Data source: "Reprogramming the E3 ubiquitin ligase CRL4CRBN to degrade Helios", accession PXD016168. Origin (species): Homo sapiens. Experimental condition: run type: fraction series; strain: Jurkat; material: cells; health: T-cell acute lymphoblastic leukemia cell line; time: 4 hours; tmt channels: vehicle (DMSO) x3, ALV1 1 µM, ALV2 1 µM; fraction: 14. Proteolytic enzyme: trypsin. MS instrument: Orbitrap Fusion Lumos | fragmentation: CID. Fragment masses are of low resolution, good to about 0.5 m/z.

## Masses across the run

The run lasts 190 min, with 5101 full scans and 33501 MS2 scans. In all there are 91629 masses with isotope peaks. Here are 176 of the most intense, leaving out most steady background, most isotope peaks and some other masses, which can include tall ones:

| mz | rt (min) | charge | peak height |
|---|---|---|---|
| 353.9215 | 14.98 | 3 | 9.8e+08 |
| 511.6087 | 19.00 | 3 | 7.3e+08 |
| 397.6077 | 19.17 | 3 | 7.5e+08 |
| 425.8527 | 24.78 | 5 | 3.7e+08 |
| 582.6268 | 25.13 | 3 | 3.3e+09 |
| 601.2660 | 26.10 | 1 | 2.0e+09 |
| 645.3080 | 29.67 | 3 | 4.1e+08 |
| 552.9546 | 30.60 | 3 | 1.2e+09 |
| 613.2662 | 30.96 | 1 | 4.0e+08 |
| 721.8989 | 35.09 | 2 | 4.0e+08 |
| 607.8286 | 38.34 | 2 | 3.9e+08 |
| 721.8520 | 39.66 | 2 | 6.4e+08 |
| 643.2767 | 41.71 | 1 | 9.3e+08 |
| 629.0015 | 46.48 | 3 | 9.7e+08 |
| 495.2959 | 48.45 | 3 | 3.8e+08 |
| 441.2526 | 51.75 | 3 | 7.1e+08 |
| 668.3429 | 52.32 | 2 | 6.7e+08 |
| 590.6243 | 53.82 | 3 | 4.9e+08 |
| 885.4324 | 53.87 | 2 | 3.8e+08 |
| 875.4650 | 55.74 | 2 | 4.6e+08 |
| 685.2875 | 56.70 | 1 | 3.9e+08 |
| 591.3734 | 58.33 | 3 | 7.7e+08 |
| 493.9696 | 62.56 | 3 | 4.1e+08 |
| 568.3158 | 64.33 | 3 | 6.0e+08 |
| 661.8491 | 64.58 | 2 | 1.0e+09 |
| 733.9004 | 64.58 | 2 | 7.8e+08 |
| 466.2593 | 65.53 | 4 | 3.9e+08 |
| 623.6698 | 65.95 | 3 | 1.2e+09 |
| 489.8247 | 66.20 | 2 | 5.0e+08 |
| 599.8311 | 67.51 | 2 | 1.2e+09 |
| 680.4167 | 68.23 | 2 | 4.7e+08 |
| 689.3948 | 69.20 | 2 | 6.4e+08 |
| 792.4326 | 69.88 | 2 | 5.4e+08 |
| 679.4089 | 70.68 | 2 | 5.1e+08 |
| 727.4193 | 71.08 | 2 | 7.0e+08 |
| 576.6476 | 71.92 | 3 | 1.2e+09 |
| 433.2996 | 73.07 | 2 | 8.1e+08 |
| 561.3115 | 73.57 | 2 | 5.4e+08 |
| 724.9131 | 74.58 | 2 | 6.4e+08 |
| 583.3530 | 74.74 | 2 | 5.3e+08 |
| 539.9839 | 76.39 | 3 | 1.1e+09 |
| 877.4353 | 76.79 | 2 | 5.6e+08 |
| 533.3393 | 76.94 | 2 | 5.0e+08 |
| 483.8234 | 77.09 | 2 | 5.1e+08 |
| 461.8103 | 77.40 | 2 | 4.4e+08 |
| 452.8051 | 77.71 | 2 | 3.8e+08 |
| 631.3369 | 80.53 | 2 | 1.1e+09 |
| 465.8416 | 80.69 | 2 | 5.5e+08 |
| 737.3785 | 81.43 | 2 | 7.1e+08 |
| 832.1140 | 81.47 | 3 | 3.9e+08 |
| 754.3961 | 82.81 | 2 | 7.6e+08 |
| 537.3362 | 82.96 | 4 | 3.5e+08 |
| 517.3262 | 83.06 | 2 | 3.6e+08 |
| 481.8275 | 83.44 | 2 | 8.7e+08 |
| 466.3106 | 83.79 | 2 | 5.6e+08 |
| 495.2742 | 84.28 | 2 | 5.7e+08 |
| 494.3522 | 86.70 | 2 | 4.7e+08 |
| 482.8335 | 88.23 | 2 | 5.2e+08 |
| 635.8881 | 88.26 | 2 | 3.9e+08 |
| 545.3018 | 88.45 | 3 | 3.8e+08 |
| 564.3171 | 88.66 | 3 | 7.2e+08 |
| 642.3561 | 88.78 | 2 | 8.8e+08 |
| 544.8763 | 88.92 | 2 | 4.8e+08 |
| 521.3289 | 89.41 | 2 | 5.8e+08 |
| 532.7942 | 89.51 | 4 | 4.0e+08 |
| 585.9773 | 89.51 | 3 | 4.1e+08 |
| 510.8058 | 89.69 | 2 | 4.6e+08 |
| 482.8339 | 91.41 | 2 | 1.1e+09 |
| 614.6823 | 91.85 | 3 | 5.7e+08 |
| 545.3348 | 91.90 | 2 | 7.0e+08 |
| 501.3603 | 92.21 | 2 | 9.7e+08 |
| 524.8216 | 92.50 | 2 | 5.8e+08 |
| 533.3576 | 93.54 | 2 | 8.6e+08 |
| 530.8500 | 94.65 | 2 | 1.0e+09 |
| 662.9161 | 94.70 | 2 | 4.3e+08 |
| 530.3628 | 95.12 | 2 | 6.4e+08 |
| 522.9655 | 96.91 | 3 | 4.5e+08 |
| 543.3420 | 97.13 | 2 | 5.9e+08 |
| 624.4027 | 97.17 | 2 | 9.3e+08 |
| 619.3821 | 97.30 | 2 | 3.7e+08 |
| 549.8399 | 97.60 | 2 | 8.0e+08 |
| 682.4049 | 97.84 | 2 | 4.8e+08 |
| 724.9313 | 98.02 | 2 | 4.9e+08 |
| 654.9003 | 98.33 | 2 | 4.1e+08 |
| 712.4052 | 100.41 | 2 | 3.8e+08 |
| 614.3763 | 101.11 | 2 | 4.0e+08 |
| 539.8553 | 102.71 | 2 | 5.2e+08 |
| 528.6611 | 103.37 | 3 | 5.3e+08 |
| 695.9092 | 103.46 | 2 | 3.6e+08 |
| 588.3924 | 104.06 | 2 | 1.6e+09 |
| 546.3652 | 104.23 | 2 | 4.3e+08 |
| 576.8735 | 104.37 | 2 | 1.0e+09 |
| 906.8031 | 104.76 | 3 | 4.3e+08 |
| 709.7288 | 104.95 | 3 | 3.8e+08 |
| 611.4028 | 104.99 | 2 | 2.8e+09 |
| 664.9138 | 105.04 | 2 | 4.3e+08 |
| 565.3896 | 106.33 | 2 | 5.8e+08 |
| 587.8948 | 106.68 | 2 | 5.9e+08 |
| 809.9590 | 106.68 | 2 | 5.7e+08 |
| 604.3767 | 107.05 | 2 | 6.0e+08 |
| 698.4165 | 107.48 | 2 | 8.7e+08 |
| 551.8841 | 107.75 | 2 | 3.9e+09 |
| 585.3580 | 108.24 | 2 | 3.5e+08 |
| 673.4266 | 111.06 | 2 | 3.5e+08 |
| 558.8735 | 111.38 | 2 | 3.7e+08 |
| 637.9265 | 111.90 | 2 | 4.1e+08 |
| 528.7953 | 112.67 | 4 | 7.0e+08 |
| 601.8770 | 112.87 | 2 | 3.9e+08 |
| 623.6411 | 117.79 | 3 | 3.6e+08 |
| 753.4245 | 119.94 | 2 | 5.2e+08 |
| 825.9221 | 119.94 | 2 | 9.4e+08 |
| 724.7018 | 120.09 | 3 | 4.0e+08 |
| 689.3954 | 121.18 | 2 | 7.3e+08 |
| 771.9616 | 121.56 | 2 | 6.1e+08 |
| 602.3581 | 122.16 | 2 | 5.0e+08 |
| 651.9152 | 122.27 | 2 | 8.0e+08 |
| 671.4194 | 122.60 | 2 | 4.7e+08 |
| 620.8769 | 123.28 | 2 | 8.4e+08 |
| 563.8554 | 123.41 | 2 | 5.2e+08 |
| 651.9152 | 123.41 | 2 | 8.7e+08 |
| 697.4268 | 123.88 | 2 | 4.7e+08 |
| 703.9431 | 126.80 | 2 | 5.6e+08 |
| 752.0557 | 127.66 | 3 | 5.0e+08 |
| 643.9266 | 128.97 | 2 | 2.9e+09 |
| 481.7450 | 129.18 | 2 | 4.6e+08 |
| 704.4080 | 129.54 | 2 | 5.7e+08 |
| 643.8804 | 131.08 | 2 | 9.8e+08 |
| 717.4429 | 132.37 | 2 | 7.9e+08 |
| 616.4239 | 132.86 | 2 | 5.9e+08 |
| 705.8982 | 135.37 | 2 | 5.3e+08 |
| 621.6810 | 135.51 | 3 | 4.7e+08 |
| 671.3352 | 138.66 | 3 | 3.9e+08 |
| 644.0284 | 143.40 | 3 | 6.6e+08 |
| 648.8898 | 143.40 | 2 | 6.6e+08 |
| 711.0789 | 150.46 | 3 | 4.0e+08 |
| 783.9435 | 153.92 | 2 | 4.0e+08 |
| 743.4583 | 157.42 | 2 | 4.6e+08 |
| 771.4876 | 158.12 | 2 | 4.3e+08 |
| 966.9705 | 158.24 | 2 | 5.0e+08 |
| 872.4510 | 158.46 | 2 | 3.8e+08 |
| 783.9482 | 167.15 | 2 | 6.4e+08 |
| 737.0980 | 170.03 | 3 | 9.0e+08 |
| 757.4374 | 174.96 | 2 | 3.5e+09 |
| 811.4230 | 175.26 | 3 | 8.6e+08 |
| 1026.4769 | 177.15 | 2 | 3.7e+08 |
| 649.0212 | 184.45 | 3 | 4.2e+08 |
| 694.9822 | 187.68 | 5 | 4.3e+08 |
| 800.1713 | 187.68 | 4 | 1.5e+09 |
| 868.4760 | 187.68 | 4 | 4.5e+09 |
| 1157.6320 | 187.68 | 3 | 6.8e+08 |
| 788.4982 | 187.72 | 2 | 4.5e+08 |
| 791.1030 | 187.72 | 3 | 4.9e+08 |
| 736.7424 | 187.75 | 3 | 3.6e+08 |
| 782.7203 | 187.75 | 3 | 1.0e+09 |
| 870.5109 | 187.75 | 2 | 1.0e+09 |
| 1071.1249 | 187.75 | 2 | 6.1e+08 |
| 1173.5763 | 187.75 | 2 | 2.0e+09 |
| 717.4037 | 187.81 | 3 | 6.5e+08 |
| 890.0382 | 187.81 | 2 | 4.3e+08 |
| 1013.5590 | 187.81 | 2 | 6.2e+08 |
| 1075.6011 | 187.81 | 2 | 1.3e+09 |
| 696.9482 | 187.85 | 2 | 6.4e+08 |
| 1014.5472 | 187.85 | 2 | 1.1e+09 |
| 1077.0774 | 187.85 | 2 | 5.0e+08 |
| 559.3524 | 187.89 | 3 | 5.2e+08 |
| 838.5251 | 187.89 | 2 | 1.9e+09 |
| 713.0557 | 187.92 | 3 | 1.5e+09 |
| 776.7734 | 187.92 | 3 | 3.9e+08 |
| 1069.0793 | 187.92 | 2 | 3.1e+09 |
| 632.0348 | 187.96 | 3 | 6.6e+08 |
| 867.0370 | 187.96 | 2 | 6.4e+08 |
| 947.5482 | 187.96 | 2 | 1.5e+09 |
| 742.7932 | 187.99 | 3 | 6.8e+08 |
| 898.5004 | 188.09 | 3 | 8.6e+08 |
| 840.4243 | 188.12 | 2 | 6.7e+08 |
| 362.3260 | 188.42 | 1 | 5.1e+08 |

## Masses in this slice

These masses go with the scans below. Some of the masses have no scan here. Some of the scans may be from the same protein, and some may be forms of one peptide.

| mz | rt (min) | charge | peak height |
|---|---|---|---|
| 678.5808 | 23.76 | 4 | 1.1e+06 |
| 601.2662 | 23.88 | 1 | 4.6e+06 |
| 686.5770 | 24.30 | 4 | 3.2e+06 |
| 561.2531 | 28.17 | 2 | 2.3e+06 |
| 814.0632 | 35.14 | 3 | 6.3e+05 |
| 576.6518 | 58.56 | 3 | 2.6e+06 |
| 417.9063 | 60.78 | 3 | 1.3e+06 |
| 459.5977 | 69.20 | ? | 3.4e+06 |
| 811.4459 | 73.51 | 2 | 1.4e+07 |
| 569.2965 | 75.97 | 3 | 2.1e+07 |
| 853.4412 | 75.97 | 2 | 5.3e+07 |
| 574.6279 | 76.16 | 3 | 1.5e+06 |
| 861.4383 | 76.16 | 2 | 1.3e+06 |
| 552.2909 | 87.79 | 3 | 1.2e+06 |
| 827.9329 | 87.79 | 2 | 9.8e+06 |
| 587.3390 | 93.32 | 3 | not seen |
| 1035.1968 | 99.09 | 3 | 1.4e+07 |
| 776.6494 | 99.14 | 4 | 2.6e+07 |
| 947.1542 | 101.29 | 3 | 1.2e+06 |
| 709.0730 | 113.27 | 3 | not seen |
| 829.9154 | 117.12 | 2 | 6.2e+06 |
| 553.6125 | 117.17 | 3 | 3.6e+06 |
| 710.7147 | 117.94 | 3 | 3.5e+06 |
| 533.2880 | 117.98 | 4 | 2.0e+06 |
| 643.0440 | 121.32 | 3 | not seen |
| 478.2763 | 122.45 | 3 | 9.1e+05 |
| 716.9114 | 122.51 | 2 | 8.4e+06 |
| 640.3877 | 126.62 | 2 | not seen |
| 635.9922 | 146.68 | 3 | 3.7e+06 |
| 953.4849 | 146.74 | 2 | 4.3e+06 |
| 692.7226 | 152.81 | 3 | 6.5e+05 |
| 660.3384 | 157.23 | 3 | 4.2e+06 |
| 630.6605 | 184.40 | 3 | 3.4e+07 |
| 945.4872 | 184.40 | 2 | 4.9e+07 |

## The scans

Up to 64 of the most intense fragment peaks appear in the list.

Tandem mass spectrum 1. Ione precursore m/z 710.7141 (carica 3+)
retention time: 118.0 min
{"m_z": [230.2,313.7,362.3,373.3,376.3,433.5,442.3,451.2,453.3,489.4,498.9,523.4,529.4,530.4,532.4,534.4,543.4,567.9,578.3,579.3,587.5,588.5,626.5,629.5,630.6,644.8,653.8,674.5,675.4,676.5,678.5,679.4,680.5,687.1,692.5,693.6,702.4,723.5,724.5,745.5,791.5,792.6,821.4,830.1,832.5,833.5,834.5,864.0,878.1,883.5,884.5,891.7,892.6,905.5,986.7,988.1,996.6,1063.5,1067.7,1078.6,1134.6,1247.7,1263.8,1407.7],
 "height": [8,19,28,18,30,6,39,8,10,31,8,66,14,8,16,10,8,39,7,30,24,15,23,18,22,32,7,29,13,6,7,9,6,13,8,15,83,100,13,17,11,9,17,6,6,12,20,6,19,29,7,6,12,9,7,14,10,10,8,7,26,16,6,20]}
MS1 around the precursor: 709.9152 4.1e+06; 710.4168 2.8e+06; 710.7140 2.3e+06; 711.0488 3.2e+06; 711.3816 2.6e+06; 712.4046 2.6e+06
Leading candidate: (tmt)-EIAMAC(cam)SAALC(cam)PHLK(tmt)
Probability correct: 99%
Next best: none in contention
Ions assigned:
723.5  y4+
523.4  b8-H2O++
442.3  y5++
567.9  b9++
489.4  y2+
376.3  y1+
674.5  b4+
883.5  y5+
362.3  y4++
1134.6  b9+
626.5  y3+
1407.7  b11+
313.7  y3++
373.3  b5++
745.5  b5+
1247.7  b10+
532.4  b8++
693.6  y10++
724.5  y4+ isotope
675.4  b4+ isotope
453.3  b6++
996.6  y6+
534.4  y7++
1063.5  b8+
905.5  b6+
498.9  y6++
1067.7  y7+
543.4  b3+
884.5  y5+ isotope
830.1  y13++

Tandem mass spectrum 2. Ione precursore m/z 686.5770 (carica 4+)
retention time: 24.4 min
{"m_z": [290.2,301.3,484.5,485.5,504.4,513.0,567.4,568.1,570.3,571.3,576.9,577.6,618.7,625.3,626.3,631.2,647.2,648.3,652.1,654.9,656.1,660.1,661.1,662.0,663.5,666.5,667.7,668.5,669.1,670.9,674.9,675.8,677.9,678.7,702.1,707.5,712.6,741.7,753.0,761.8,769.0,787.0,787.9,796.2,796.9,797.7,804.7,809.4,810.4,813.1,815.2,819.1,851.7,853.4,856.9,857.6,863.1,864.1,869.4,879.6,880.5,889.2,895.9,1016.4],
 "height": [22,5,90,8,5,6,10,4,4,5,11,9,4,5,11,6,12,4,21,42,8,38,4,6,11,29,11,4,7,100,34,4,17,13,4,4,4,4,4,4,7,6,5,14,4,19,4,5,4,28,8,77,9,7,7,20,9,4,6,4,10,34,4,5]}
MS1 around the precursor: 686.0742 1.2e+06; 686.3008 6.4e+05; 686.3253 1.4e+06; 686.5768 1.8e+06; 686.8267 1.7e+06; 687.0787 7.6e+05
Leading candidate: (tmt)-APK(tmt)PDGPGGGPGGSHM(diox)GGNYGDDR
Probability correct: 85%
Next best: none of these (prob. 15%)
Ions assigned:
484.5  b5++ or y14+++
819.1  b22+++
889.2  y19++
290.2  y2+
677.9  y13++
796.2  y7+
647.2  b10++
576.9  b15+++
853.4  y8+
1016.4  y9+
301.3  b1+
625.3  y5+

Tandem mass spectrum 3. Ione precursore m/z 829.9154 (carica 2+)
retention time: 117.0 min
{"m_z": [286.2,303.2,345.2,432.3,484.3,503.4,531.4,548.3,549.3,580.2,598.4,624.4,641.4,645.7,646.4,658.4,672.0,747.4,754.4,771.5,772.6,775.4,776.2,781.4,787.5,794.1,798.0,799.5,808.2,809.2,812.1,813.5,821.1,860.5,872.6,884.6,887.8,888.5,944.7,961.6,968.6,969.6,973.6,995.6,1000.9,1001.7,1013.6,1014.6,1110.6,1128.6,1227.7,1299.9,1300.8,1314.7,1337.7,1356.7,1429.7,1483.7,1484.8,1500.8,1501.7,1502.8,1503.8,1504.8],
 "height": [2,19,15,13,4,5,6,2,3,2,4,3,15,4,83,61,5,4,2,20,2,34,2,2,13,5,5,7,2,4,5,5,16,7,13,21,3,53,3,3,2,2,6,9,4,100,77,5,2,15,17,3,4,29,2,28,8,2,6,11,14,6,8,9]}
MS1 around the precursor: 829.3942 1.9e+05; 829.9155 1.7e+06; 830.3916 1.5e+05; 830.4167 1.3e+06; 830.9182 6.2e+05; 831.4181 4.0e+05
Leading candidate: (tmt)-DWDEIIPEEQR
Probability correct: 99%
Next best: none in contention
Ions assigned:
1001.7  b6+
646.4  b3+
1013.6  y8+
658.4  y5+
888.5  b5+
775.4  b4+
1314.7  y10+
1356.7  b9+
884.6  y7+
771.5  y6+
303.2  y2+
1227.7  b8+
821.1  precursor-H2O++
345.2  b1+
1128.6  y9+
641.4  y5-NH3+
432.3  y3+
995.6  y8-H2O+
860.5  a5+
1484.8  b10+
973.6  a6+
531.4  b2+
503.4  a2+
1014.6  y8+ isotope
747.4  a4+
286.2  y2-NH3+
1110.6  y9-H2O+
772.6  y6+ isotope
754.4  y6-NH3+

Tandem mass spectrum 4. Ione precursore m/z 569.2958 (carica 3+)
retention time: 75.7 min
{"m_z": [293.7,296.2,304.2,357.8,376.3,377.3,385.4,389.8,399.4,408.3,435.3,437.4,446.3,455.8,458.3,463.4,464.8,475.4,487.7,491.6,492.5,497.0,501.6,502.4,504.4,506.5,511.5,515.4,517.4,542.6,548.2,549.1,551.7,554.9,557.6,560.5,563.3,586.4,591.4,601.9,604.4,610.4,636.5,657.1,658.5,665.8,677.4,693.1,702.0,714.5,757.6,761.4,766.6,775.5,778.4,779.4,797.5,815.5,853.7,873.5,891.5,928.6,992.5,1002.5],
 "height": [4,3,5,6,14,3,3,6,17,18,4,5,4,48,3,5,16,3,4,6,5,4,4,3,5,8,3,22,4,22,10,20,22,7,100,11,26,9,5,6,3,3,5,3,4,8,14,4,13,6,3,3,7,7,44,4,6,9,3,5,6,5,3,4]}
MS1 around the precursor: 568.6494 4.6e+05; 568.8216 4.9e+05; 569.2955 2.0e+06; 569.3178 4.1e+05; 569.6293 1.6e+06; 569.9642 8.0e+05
Leading candidate: (tmt)-DIQQTLTQNMER
Probability correct: 99%
Next best: none in contention
Ions assigned:
455.8  b6-H2O++
778.4  y6+
563.3  precursor-H2O+++
515.4  b7++
549.1  y4+
408.3  b5++
464.8  b6++
677.4  y5+
702.0  b10++
586.4  b3+
815.5  b5+
714.5  b4+
389.8  y6++
797.5  b5-H2O+
891.5  y7+
304.2  y2+
928.6  b6+
779.4  y6+ isotope
446.3  y7++
435.3  y3+
458.3  b2+
992.5  y8+

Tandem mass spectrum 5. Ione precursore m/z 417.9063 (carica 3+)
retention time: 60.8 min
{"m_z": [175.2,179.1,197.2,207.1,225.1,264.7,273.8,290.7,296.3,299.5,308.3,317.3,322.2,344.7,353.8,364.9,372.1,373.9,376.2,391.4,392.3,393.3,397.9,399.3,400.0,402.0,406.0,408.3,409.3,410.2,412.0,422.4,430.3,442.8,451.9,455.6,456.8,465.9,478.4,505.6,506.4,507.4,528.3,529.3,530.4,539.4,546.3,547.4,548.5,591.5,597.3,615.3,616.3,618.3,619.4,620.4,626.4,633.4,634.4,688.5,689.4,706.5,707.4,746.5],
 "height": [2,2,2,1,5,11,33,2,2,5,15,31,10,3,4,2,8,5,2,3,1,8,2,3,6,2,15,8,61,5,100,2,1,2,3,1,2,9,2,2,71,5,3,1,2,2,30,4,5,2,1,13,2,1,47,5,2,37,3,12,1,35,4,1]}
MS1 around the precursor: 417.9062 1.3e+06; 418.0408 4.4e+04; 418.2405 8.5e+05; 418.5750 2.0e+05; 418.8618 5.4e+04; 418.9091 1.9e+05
Leading candidate: (tmt)-YLISHSFR
Probability correct: 99%
Next best: none in contention
Ions assigned:
412.0  precursor-H2O+++
506.4  b2+
409.3  y3+
619.4  b3+
633.4  y5+
706.5  b4+
273.8  y4++
317.3  y5++
546.3  y4+
308.3  y5-H2O++
615.3  y5-H2O+
688.5  b4-H2O+
264.7  y4-H2O++
322.2  y2+
465.9  b6++
393.3  b1+
620.4  b3+ isotope
507.4  b2+ isotope
373.9  y6++
410.2  y3+ isotope
547.4  y4+ isotope
353.8  b4++
707.4  b4+ isotope
528.3  y4-H2O+
634.4  y5+ isotope
344.7  b4-H2O++
175.2  y1+
539.4  b7++
689.4  b4-H2O+ isotope
746.5  y6+
529.3  y4-H2O+ isotope

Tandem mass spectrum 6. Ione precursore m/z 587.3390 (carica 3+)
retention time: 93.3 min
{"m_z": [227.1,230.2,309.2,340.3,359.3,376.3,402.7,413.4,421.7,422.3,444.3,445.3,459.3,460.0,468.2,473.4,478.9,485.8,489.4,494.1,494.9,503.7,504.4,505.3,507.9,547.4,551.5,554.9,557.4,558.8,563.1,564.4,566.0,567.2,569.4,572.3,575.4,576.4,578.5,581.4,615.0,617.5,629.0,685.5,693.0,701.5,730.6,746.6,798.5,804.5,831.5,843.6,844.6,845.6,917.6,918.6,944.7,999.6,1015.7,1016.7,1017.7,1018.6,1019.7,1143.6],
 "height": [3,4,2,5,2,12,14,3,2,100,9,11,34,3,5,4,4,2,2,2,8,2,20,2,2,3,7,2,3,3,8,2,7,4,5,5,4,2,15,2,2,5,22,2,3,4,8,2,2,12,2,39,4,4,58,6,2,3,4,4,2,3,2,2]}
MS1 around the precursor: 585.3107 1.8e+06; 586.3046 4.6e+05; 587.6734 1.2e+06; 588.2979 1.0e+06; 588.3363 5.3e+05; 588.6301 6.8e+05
Leading candidate: (tmt)-AVM(ox)EQIPEIQK(tmt)
Probability correct: 99%
Next best: none in contention
Ions assigned:
422.3  y5++
917.6  b6+
843.6  y5+
459.3  b6++
629.0  b9++
504.4  y2+
402.7  b5++
376.3  y1+
804.5  b5+
730.6  y10++
918.6  b6+ isotope
572.3  b8++
617.5  y3+
478.9  y6++
844.6  y5+ isotope
693.0  b10++
547.4  b3+
746.6  y4+
505.3  y2+ isotope
1143.6  b8+

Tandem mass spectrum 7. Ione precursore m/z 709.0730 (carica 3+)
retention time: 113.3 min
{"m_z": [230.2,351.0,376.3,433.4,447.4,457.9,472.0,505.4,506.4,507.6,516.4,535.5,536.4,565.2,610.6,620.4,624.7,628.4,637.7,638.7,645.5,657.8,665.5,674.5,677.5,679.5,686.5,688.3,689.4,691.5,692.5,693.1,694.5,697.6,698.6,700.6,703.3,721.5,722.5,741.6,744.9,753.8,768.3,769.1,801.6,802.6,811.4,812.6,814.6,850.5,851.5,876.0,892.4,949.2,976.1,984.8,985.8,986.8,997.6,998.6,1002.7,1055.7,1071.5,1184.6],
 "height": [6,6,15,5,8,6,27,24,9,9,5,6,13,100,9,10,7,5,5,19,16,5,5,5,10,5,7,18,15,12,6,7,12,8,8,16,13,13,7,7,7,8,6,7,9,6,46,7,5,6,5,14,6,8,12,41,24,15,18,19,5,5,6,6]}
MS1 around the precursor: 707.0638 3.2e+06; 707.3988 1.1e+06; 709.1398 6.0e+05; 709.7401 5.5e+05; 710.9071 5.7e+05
Leading candidate: (tmt)-IK(tmt)LEADFETDEK(tmt)
Probability correct: 99%
Next best: none in contention
Ions assigned:
565.2  b6++
811.4  b10++
472.0  b4++
505.4  y2+
638.7  b7++
997.6  y6+
700.6  b2+
376.3  y1+
721.5  y4+
620.4  y3+
506.4  y2+ isotope
507.6  b5++
722.5  y4+ isotope
850.5  y5+
351.0  b2++

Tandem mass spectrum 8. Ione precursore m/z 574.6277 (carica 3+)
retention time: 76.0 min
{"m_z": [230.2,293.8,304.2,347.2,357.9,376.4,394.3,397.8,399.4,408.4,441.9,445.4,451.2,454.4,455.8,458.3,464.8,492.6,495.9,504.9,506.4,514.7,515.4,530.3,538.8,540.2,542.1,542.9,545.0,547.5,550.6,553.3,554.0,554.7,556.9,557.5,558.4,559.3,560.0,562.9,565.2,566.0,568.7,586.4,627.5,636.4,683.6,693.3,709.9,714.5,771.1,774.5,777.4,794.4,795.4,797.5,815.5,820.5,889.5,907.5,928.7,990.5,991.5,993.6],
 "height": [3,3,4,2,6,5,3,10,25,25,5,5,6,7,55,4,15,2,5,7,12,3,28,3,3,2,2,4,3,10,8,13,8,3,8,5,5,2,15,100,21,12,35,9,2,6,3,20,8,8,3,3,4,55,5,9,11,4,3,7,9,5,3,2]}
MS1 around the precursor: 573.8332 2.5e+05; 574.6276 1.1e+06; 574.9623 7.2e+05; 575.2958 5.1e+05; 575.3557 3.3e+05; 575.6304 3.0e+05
Relative to scan 4, the neutral mass is about 16.00 Da heavier. Shared peaks include scan 4's b3+, b4+, b5+, b5++, b6+, b6++, b7++ and y2+. Moved by the same mass, divided by the ion's charge: that scan's b10++ to 709.9, y5+ to 693.3, y6+ to 794.4, y6++ to 397.8, y7+ to 907.5.
Leading candidate: (tmt)-DIQQTLTQNM(ox)ER
Probability correct: 99%
Next best: none in contention
Ions assigned:
794.4  y6+
455.8  b6-H2O++
515.4  b7++
408.4  b5++
693.3  y5+
464.8  b6++
560.0  y9-H2O++
506.4  b7-H2O++
815.5  b5+
397.8  y6++
928.7  b6+
586.4  b3+
797.5  b5-H2O+
714.5  b4+
709.9  b10++
907.5  y7+
504.9  y8++
454.4  y7++
636.4  b9++
795.4  y6+ isotope
558.4  a3+
990.5  y8-H2O+
458.3  b2+
304.2  y2+
774.5  b11++
889.5  y7-H2O+

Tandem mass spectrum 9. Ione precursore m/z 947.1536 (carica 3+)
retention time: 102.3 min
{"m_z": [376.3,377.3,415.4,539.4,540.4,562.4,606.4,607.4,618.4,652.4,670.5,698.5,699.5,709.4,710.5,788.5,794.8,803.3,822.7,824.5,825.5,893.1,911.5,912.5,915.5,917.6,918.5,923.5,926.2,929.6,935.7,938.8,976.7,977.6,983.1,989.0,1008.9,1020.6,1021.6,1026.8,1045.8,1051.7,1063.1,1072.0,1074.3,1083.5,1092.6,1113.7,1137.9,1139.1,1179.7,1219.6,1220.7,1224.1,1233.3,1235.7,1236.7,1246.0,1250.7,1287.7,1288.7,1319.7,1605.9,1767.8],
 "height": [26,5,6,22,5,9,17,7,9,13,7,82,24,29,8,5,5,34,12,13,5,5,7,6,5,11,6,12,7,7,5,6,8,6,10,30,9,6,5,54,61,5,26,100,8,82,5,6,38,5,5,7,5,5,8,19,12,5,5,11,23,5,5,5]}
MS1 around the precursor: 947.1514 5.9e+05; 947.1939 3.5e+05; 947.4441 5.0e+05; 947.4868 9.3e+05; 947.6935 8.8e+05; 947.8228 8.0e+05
Leading candidate: (tmt)-NAPSVPPQNTPQEAQQVDM(ox)WK(tmt)
Probability correct: 99%
Next best: none in contention
Ions assigned:
1072.0  y16++
698.5  b5+
803.3  y11++
709.4  y3+
376.3  y1+
699.5  b5+ isotope
1235.7  b10+
824.5  y4+
1236.7  b10+ isotope
923.5  y5+
618.4  b10++
562.4  y2+
1008.9  b17++
710.5  y3+ isotope
670.5  a5+
415.4  b2+
1020.6  b8+
1250.7  y8+
1051.7  y6+
825.5  y4+ isotope
1179.7  y7+
377.3  y1+ isotope

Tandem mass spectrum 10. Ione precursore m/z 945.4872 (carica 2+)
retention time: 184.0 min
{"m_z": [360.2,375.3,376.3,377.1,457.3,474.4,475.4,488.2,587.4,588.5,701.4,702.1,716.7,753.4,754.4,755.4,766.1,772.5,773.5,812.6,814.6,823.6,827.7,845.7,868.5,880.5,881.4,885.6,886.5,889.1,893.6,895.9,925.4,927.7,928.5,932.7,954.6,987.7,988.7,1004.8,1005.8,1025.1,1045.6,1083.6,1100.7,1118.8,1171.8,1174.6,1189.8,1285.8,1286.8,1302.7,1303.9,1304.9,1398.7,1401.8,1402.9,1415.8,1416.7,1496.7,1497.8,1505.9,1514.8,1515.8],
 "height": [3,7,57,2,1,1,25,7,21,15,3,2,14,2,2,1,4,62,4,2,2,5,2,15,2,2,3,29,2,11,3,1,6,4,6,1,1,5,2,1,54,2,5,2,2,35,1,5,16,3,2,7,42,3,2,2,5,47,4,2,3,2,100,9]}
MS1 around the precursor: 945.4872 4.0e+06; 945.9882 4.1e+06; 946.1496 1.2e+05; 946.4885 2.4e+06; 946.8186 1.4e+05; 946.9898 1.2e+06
Leading candidate: (ac)-AMDQVNALC(cam)EQLVK(tmt)
Probability correct: 99%
Next best: none in contention
Ions assigned:
1514.8  b13+
772.5  b7+
376.3  y1+
1005.8  y6+
1415.8  b12+
1303.9  y9+
1118.8  y7+
885.6  b8+
475.4  y2+
587.4  b5+
1189.8  y8+
588.5  y3+
845.7  y5+
716.7  y4+
889.1  y13++
1515.8  b13+ isotope
488.2  b4+
1302.7  b11+
1402.9  y10+
823.6  y12++
1174.6  b10+
1045.6  b9+
987.7  y6-H2O+
1416.7  b12+ isotope
773.5  b7+ isotope
766.1  y11++
1497.8  b13-NH3+
701.4  b6+
1285.8  y9-H2O+
1304.9  y9+ isotope
360.2  b3+
886.5  b8+ isotope
868.5  b8-NH3+
754.4  b7-H2O+
1100.7  y7-H2O+
1398.7  b12-NH3+
1171.8  y8-H2O+

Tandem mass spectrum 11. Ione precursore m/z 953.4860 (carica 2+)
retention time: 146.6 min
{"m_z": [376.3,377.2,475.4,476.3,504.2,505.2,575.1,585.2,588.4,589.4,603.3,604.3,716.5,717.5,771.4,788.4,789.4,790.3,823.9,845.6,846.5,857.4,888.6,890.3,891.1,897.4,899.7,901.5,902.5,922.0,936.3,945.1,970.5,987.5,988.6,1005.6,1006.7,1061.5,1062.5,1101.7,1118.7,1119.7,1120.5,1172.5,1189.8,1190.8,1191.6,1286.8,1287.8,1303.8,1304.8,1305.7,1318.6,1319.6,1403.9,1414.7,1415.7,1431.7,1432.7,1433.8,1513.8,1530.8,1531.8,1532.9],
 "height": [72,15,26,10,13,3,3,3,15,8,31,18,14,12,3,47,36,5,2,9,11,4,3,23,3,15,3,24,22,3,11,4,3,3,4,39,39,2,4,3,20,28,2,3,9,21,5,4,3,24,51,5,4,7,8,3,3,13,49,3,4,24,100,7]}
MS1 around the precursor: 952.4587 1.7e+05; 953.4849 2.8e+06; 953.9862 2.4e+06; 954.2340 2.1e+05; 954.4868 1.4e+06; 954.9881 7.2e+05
Compared with scan 10, this peptide measures about 16.00 Da heavier. Recurring here: that scan's y2+, y3+, y4+, y5+, y6+, y7+, y8+ and y9+. Shifted by that mass: that scan's b4+ to 504.2, b5+ to 603.3, b7+ to 788.4, b8+ to 901.5, b9+ to 1061.5.
Leading candidate: (ac)-AM(ox)DQVNALC(cam)EQLVK(tmt)
Probability correct: 99%
Next best: none in contention
Ions assigned:
376.3  y1+
788.4  b7+
1005.6  y6+
603.3  b5+
475.4  y2+
1530.8  b13+ or y11+
901.5  b8+
1303.8  y9+
1118.7  y7+
377.2  y1+ isotope
588.4  y3+
716.5  y4+
1431.7  b12+
504.2  b4+
476.3  y2+ isotope
1189.8  y8+
845.6  y5+
1286.8  y9-NH3+
1318.6  b11+
988.6  y6-NH3+
585.2  b5-H2O+
1287.8  y9-NH3+ isotope
771.4  b7-NH3+
1101.7  y7-NH3+
505.2  b4+ isotope
1415.7  b12-NH3+ isotope
987.5  y6-H2O+
1414.7  b12-NH3+
1172.5  b10-H2O+
1061.5  b9+

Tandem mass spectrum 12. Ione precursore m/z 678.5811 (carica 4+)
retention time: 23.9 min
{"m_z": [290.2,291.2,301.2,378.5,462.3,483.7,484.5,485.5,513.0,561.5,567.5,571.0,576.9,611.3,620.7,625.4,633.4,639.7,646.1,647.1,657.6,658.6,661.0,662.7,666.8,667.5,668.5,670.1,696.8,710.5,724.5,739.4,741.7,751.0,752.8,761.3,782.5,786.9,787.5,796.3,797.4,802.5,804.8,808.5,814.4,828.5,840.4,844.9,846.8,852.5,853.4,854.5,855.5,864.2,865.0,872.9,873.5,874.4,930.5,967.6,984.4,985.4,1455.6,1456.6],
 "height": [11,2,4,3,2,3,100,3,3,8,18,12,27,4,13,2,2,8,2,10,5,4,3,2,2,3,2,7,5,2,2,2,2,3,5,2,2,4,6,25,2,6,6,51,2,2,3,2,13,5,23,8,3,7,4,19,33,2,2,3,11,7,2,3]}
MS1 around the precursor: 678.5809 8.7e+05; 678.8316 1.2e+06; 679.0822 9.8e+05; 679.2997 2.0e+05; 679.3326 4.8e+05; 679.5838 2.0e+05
Relative to scan 2, this peptide measures about 31.98 Da lighter. Shared peaks include scan 2's b1+, b10++, y2+, y7+ and y8+. Moved by the same mass, divided by the ion's charge: that scan's b22+++ to 808.5, y9+ to 984.4, y19++ to 872.9.
Leading candidate: (tmt)-APK(tmt)PDGPGGGPGGSHMGGNYGDDR
Probability correct: 99%
Next best: none in contention
Ions assigned:
484.5  b5++
808.5  b22+++
796.3  y7+
853.4  y8+
872.9  y19++
846.8  b23+++
620.7  b16+++ or y20+++
571.0  b15-H2O+++ or b15-NH3+++
290.2  y2+
984.4  y9+
647.1  b10++
854.5  y8+ isotope
561.5  b7++ or y10++
639.7  b17+++
985.4  y9+ isotope
852.5  b4+
301.2  b1+
378.5  b3++
513.0  b6++
967.6  b5+
710.5  y14++
797.4  y7+ isotope
462.3  y4+

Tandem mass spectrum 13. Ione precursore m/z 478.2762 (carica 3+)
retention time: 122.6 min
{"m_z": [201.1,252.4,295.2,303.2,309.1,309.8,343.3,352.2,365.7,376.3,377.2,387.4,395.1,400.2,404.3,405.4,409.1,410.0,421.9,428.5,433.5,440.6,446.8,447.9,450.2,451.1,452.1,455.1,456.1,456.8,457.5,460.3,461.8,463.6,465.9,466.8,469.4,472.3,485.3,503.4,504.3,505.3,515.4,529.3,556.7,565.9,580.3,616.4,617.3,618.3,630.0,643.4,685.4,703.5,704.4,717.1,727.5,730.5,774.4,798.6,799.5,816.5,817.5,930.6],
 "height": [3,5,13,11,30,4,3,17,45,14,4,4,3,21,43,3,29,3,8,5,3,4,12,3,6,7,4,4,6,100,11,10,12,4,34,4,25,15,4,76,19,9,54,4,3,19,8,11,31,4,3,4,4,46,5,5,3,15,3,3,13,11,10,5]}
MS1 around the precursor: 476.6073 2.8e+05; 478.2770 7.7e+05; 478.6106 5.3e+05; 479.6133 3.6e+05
Leading candidate: (tmt)-NC(cam)IISLVTQR
Probability correct: 99%
Next best: none in contention
Ions assigned:
503.4  y4+
515.4  b7++
703.5  y6+
365.7  b4++
404.3  y3+
617.3  b3+
309.1  y5++ or b3++
409.1  y7++ or b5++
565.9  b8++
352.2  y6++
472.3  precursor-H2O+++
730.5  b4+
799.5  b5-H2O+ or y7-NH3+
816.5  y7+
303.2  y2+
616.4  y5+
930.6  b6+
704.4  y6+ isotope
685.4  y6-H2O+
618.3  b3+ isotope
485.3  y4-H2O+
405.4  y3+ isotope
798.6  y7-H2O+
630.0  b9++

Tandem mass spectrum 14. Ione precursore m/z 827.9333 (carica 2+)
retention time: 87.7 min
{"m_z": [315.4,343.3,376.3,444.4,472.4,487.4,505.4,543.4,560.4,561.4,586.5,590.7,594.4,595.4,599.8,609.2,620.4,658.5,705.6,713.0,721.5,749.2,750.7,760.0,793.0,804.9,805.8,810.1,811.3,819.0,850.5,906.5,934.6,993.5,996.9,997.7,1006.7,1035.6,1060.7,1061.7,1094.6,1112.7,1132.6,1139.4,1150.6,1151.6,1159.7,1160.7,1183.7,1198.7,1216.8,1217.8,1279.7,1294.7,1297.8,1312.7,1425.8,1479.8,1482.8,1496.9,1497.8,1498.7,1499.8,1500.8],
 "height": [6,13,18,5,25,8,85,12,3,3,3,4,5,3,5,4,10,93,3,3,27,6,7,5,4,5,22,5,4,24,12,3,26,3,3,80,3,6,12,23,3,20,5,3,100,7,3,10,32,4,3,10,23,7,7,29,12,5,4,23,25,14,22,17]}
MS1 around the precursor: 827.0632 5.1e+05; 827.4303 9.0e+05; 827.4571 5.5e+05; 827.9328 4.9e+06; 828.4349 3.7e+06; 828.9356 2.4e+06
Compared with scan 7, this peptide measures about 470.35 Da lighter. Shared peaks include that scan's y1+, y2+, y3+, y4+, y5+ and y6+.
Leading candidate: (tmt)-LEADFETDEK(tmt)
Probability correct: 99%
Next best: none in contention
Ions assigned:
1150.6  b8+
658.5  b4+
505.4  y2+
997.7  y6+
1183.7  y8+
1312.7  y9+
721.5  y4+
934.6  b6+
472.4  b2+
819.0  precursor-H2O++
1279.7  b9+
1112.7  y7+
376.3  y1+
343.3  b1+
850.5  y5+
543.4  b3+
620.4  y3+
487.4  y2-H2O+
1151.6  b8+ isotope
1294.7  y9-H2O+
1035.6  b7+
315.4  a1+
1132.6  b8-H2O+
444.4  a2+
906.5  a6+
1094.6  y7-H2O+

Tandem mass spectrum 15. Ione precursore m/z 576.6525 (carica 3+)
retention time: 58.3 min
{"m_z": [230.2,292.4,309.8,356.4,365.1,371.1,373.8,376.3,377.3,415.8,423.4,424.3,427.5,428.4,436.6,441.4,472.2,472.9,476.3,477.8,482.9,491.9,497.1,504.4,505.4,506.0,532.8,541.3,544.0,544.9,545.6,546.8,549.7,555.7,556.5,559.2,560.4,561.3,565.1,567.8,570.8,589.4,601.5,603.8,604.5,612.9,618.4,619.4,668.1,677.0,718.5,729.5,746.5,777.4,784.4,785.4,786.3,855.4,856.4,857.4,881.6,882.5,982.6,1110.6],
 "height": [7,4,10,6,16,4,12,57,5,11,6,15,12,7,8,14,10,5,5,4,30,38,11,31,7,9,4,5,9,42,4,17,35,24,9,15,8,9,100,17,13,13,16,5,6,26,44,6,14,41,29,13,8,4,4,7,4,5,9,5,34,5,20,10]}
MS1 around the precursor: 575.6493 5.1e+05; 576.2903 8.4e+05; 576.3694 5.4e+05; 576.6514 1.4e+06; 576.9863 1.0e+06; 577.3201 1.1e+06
Leading candidate: (tmt)-M(ox)LVEYTQNQK(tmt)
Probability correct: 99%
Next best: none in contention
Ions assigned:
376.3  y1+
618.4  y3+
491.9  b6++
881.6  b5+
504.4  y2+
482.9  b6-H2O++
718.5  b4+
612.9  b8++
555.7  b7++
982.6  b6+
546.8  b7-H2O++
601.5  y3-NH3+
424.3  y5++
668.1  b9-H2O++ or y9-NH3++
441.4  b5++
589.4  b3+
729.5  y4-NH3+
373.8  y4++
1110.6  b7+
309.8  y3++
506.0  y6++
746.5  y4+
505.4  y2+ isotope
619.4  y3+ isotope
882.5  b5+ isotope

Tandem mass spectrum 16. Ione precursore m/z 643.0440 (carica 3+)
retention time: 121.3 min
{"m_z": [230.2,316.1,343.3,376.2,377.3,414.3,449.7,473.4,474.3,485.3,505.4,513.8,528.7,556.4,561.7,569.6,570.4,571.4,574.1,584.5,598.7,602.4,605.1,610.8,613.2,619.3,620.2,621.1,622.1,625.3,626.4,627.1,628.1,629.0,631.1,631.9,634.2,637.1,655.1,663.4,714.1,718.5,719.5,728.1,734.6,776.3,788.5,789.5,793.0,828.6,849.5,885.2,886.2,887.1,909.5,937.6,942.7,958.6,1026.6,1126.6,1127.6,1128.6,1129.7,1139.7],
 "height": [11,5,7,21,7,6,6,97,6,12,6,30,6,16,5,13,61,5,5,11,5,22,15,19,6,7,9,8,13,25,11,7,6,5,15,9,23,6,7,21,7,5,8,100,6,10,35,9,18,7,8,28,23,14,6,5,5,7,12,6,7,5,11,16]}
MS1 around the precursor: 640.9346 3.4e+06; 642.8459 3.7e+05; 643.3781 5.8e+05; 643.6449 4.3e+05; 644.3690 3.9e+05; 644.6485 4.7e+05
Leading candidate: (tmt)-RLDVNAAGIWEPK(tmt)
Probability correct: 99%
Next best: none in contention
Ions assigned:
728.1  b11++
473.4  y2+
570.4  b9++
788.5  y4+
513.8  b8++
602.4  y3+
376.2  y1+
663.4  b10++
1139.7  b9+
485.3  b7++
1026.6  b8+
584.5  y3-H2O+
776.3  b12++
789.5  y4+ isotope
377.3  y1+ isotope
958.6  y6+
474.3  y2+ isotope
414.3  b5++

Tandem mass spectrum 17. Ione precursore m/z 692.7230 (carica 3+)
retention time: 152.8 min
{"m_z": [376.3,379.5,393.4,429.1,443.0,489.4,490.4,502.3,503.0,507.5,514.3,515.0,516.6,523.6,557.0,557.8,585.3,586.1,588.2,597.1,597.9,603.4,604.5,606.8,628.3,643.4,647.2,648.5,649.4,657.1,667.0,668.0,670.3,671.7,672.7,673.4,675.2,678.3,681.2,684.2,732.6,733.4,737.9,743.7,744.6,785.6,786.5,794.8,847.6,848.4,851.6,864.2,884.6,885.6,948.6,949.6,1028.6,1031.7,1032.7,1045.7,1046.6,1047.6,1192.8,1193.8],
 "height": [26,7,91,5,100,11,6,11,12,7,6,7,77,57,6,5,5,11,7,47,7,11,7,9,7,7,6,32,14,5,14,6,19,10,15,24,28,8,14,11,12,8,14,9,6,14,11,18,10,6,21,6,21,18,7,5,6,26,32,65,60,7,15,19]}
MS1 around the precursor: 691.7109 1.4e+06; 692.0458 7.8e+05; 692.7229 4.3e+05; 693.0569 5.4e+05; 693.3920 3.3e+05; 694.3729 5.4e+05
Leading candidate: (tmt)-GLTFHVFPTDENIK(tmt)
Probability correct: 99%
Next best: none in contention
Ions assigned:
443.0  b6++
393.4  b5++
516.6  b7++
1045.7  y7+
523.6  y7++
597.1  y8++
648.5  b4+
376.3  y1+
1031.7  b7+
884.6  b6+
794.8  b12++
1192.8  y8+
649.4  b4+ isotope
785.6  b5+
737.9  b11++
732.6  y4+
489.4  y2+
603.4  y3+
847.6  y5+
948.6  y6+
507.5  b7-H2O++
1028.6  y7-NH3+
848.4  y5+ isotope
949.6  y6+ isotope

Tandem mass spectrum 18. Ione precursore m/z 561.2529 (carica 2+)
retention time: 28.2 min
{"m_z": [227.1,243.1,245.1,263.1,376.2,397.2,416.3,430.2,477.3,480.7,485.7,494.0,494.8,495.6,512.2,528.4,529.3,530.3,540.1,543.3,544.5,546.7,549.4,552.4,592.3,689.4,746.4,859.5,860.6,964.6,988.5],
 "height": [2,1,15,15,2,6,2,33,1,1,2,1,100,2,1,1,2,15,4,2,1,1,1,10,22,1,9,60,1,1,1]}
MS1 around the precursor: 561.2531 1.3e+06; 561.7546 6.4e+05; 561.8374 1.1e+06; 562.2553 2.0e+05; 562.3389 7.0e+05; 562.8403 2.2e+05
Leading candidate: (tmt)-SC(cam)DPGLED
Probability correct: 99%
Next best: none in contention
Ions assigned:
859.5  b6+
592.3  b3+
245.1  y2-H2O+
530.3  y5+
263.1  y2+
552.4  precursor-H2O++
746.4  b5+
376.2  y3+
988.5  b7+
689.4  b4+
860.6  b6+ isotope

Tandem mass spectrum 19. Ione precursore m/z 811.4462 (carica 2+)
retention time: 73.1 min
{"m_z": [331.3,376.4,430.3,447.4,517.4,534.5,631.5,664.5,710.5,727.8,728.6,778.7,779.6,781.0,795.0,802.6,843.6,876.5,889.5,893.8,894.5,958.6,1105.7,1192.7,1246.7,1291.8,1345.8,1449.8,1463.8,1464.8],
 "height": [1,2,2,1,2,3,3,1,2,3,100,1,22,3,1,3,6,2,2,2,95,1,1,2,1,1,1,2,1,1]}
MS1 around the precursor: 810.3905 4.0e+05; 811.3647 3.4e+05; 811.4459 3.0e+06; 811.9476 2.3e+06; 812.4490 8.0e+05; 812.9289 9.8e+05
Leading candidate: (tmt)-TVSFDDPPSAK(tmt)
Probability correct: 99%
Next best: none in contention
Ions assigned:
728.6  y5+
894.5  b6+
779.6  b5+
843.6  y6+
534.5  y3+
802.6  precursor-H2O++
631.5  y4+
876.5  b6-H2O+
1192.7  y9+
376.4  y1+
710.5  y5-H2O+
331.3  b1+
1246.7  b10+
664.5  b4+
447.4  y2+

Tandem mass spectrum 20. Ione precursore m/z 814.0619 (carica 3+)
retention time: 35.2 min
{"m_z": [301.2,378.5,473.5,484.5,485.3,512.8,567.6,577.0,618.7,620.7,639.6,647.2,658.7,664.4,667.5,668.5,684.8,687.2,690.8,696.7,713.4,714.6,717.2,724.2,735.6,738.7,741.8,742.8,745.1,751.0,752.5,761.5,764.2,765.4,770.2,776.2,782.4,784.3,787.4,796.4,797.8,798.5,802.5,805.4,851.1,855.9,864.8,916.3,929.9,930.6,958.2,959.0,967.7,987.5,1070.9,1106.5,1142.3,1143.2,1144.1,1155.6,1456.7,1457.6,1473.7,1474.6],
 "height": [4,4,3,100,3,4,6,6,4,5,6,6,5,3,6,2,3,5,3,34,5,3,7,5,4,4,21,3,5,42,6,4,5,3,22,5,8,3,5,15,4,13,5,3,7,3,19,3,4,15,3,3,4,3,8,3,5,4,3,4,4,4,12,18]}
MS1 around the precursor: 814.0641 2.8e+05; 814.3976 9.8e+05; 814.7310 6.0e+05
Against scan 12, this peptide measures about 271.13 Da lighter. Shared peaks include scan 12's b1+, b5+, b5++ and b6++. Moved by the same mass: that scan's y9+ to 713.4 (y7+ here).
Leading candidate: (tmt)-APK(tmt)PDGPGGGPGGSHMGGNYGD
Probability correct: 99%
Next best: none in contention
Ions assigned:
484.5  b5++
751.0  b20+++
696.7  b19+++
770.2  b21+++
864.8  b15++
796.4  b14++
1473.7  y17+
752.5  b13++
713.4  y7+
724.2  b12++
967.7  b5+
301.2  b1+
512.8  b6++

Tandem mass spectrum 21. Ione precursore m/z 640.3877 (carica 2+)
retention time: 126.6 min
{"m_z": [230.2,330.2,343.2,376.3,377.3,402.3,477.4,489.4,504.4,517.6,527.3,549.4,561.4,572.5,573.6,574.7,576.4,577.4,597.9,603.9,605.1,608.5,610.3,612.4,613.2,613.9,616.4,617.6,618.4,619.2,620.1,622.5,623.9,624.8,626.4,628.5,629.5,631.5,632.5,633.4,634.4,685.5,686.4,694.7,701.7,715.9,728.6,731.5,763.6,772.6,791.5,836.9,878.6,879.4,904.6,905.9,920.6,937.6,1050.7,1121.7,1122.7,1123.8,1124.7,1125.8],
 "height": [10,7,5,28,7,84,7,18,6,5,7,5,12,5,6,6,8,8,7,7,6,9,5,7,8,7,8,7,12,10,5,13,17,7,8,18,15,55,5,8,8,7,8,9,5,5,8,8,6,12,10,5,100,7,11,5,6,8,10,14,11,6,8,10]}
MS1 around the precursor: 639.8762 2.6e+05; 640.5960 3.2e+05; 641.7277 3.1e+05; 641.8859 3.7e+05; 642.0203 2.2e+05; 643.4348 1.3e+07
Leading candidate: (tmt)-DGFLELK(tmt)
Probability correct: 90%
Next best: none in contention
Ions assigned:
878.6  y5+
402.3  b2+
631.5  precursor-H2O++
376.3  y1+
489.4  y2+
618.4  y3+
904.6  b6+
791.5  b5+
634.4  a4+
731.5  y4+
377.3  y1+ isotope
879.4  y5+ isotope
549.4  b3+

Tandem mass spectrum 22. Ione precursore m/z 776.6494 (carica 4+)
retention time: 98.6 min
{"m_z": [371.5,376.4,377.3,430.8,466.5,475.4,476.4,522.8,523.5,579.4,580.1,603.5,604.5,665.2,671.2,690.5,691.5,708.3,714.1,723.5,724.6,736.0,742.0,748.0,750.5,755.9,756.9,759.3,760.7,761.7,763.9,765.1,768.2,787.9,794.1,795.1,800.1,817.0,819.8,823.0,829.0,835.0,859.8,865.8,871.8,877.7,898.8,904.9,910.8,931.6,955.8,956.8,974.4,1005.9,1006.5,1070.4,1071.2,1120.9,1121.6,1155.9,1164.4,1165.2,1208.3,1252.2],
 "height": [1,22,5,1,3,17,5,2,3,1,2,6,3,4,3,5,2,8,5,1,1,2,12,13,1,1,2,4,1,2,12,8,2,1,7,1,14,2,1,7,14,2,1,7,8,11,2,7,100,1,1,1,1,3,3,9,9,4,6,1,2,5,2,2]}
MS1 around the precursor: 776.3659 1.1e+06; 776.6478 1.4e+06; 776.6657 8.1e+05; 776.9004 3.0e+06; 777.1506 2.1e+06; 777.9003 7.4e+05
Leading candidate: (tmt)-C(cam)SLQAAAILDANDAHQTETSSSQVK(tmt)
Probability correct: 90%
Next best: none in contention
Ions assigned:
376.4  y1+
475.4  y2+
1070.4  b18++
603.5  y3+
476.4  y2+ isotope
377.3  y1+ isotope
690.5  y4+
1005.9  b17++
604.5  y3+ isotope
691.5  y4+ isotope

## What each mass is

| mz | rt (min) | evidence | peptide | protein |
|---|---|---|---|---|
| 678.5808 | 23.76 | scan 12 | (tmt)-APK(tmt)PDGPGGGPGGSHMGGNYGDDR | FUS |
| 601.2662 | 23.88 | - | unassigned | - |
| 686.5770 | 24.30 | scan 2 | (tmt)-APK(tmt)PDGPGGGPGGSHM(diox)GGNYGDDR | FUS |
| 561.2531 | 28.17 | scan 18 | (tmt)-SC(cam)DPGLED | XPO5 |
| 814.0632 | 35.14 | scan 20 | (tmt)-APK(tmt)PDGPGGGPGGSHMGGNYGD | FUS |
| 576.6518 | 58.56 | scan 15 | (tmt)-M(ox)LVEYTQNQK(tmt) | RPRD1B |
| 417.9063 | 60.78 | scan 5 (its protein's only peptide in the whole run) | (tmt)-YLISHSFR | N4BP2 (rests on one peptide) |
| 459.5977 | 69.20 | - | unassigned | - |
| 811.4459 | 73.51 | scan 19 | (tmt)-TVSFDDPPSAK(tmt) | FUS (or a close relative) |
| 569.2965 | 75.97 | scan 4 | (tmt)-DIQQTLTQNMER | XPO5 |
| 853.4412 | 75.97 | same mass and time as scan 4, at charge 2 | (tmt)-DIQQTLTQNMER | XPO5 |
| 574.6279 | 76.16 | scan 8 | (tmt)-DIQQTLTQNM(ox)ER | XPO5 |
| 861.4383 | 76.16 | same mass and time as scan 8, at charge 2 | (tmt)-DIQQTLTQNM(ox)ER | XPO5 |
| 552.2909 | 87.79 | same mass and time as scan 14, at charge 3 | (tmt)-LEADFETDEK(tmt) | ZFYVE16 |
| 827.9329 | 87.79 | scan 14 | (tmt)-LEADFETDEK(tmt) | ZFYVE16 |
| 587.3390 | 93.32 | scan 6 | (tmt)-AVM(ox)EQIPEIQK(tmt) | XPO5 |
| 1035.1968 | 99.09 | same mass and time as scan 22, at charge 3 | (tmt)-C(cam)SLQAAAILDANDAHQTETSSSQVK(tmt) | SRP68 |
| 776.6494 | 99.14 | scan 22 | (tmt)-C(cam)SLQAAAILDANDAHQTETSSSQVK(tmt) | SRP68 |
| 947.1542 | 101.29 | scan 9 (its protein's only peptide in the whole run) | (tmt)-NAPSVPPQNTPQEAQQVDM(ox)WK(tmt) | CSTF3 (rests on one peptide) |
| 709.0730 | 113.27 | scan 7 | (tmt)-IK(tmt)LEADFETDEK(tmt) | ZFYVE16 |
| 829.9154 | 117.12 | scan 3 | (tmt)-DWDEIIPEEQR | CHD2 |
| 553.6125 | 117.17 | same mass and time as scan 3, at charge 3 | (tmt)-DWDEIIPEEQR | CHD2 |
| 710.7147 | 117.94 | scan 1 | (tmt)-EIAMAC(cam)SAALC(cam)PHLK(tmt) | ZFYVE16 |
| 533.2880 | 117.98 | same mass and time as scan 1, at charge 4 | (tmt)-EIAMAC(cam)SAALC(cam)PHLK(tmt) | ZFYVE16 |
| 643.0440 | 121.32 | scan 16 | (tmt)-RLDVNAAGIWEPK(tmt) | THAP6 |
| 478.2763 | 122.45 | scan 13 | (tmt)-NC(cam)IISLVTQR | EXOSC2 |
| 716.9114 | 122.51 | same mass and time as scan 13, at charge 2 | (tmt)-NC(cam)IISLVTQR | EXOSC2 |
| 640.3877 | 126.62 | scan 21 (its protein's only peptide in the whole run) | (tmt)-DGFLELK(tmt) | CD96 (rests on one peptide) |
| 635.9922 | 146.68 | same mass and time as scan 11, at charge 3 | (ac)-AM(ox)DQVNALC(cam)EQLVK(tmt) | XPO5 |
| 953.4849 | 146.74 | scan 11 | (ac)-AM(ox)DQVNALC(cam)EQLVK(tmt) | XPO5 |
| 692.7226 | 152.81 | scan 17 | (tmt)-GLTFHVFPTDENIK(tmt) | THAP6 |
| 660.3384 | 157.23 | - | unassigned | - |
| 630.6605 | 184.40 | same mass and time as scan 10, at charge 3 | (ac)-AMDQVNALC(cam)EQLVK(tmt) | XPO5 |
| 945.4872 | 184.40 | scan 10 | (ac)-AMDQVNALC(cam)EQLVK(tmt) | XPO5 |

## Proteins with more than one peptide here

- Scans 1, 7 and 14: 3 peptides of Zinc finger FYVE domain-containing protein 16 (ZFYVE16, Q7Z3T8). These scans cover residues 1414-1425 and 1453-1467 of its 1539 residues.
- Scans 2, 12, 19 and 20: 3 peptides of RNA-binding protein FUS (FUS, P35637). These scans cover residues 338-348 and 449-472 of its 526 residues. 1 of the peptides could also come from a close relative.
- Scans 4, 6, 8, 10, 11 and 18: 4 peptides of Exportin-5 (XPO5, Q9HAV4). These scans cover residues 2-15, 177-188, 705-712 and 1113-1123 of its 1204 residues.
- Scans 16 and 17: 2 peptides of THAP domain-containing protein 6 (THAP6, Q8TBB0). These scans cover residues 22-35 and 44-56 of its 222 residues.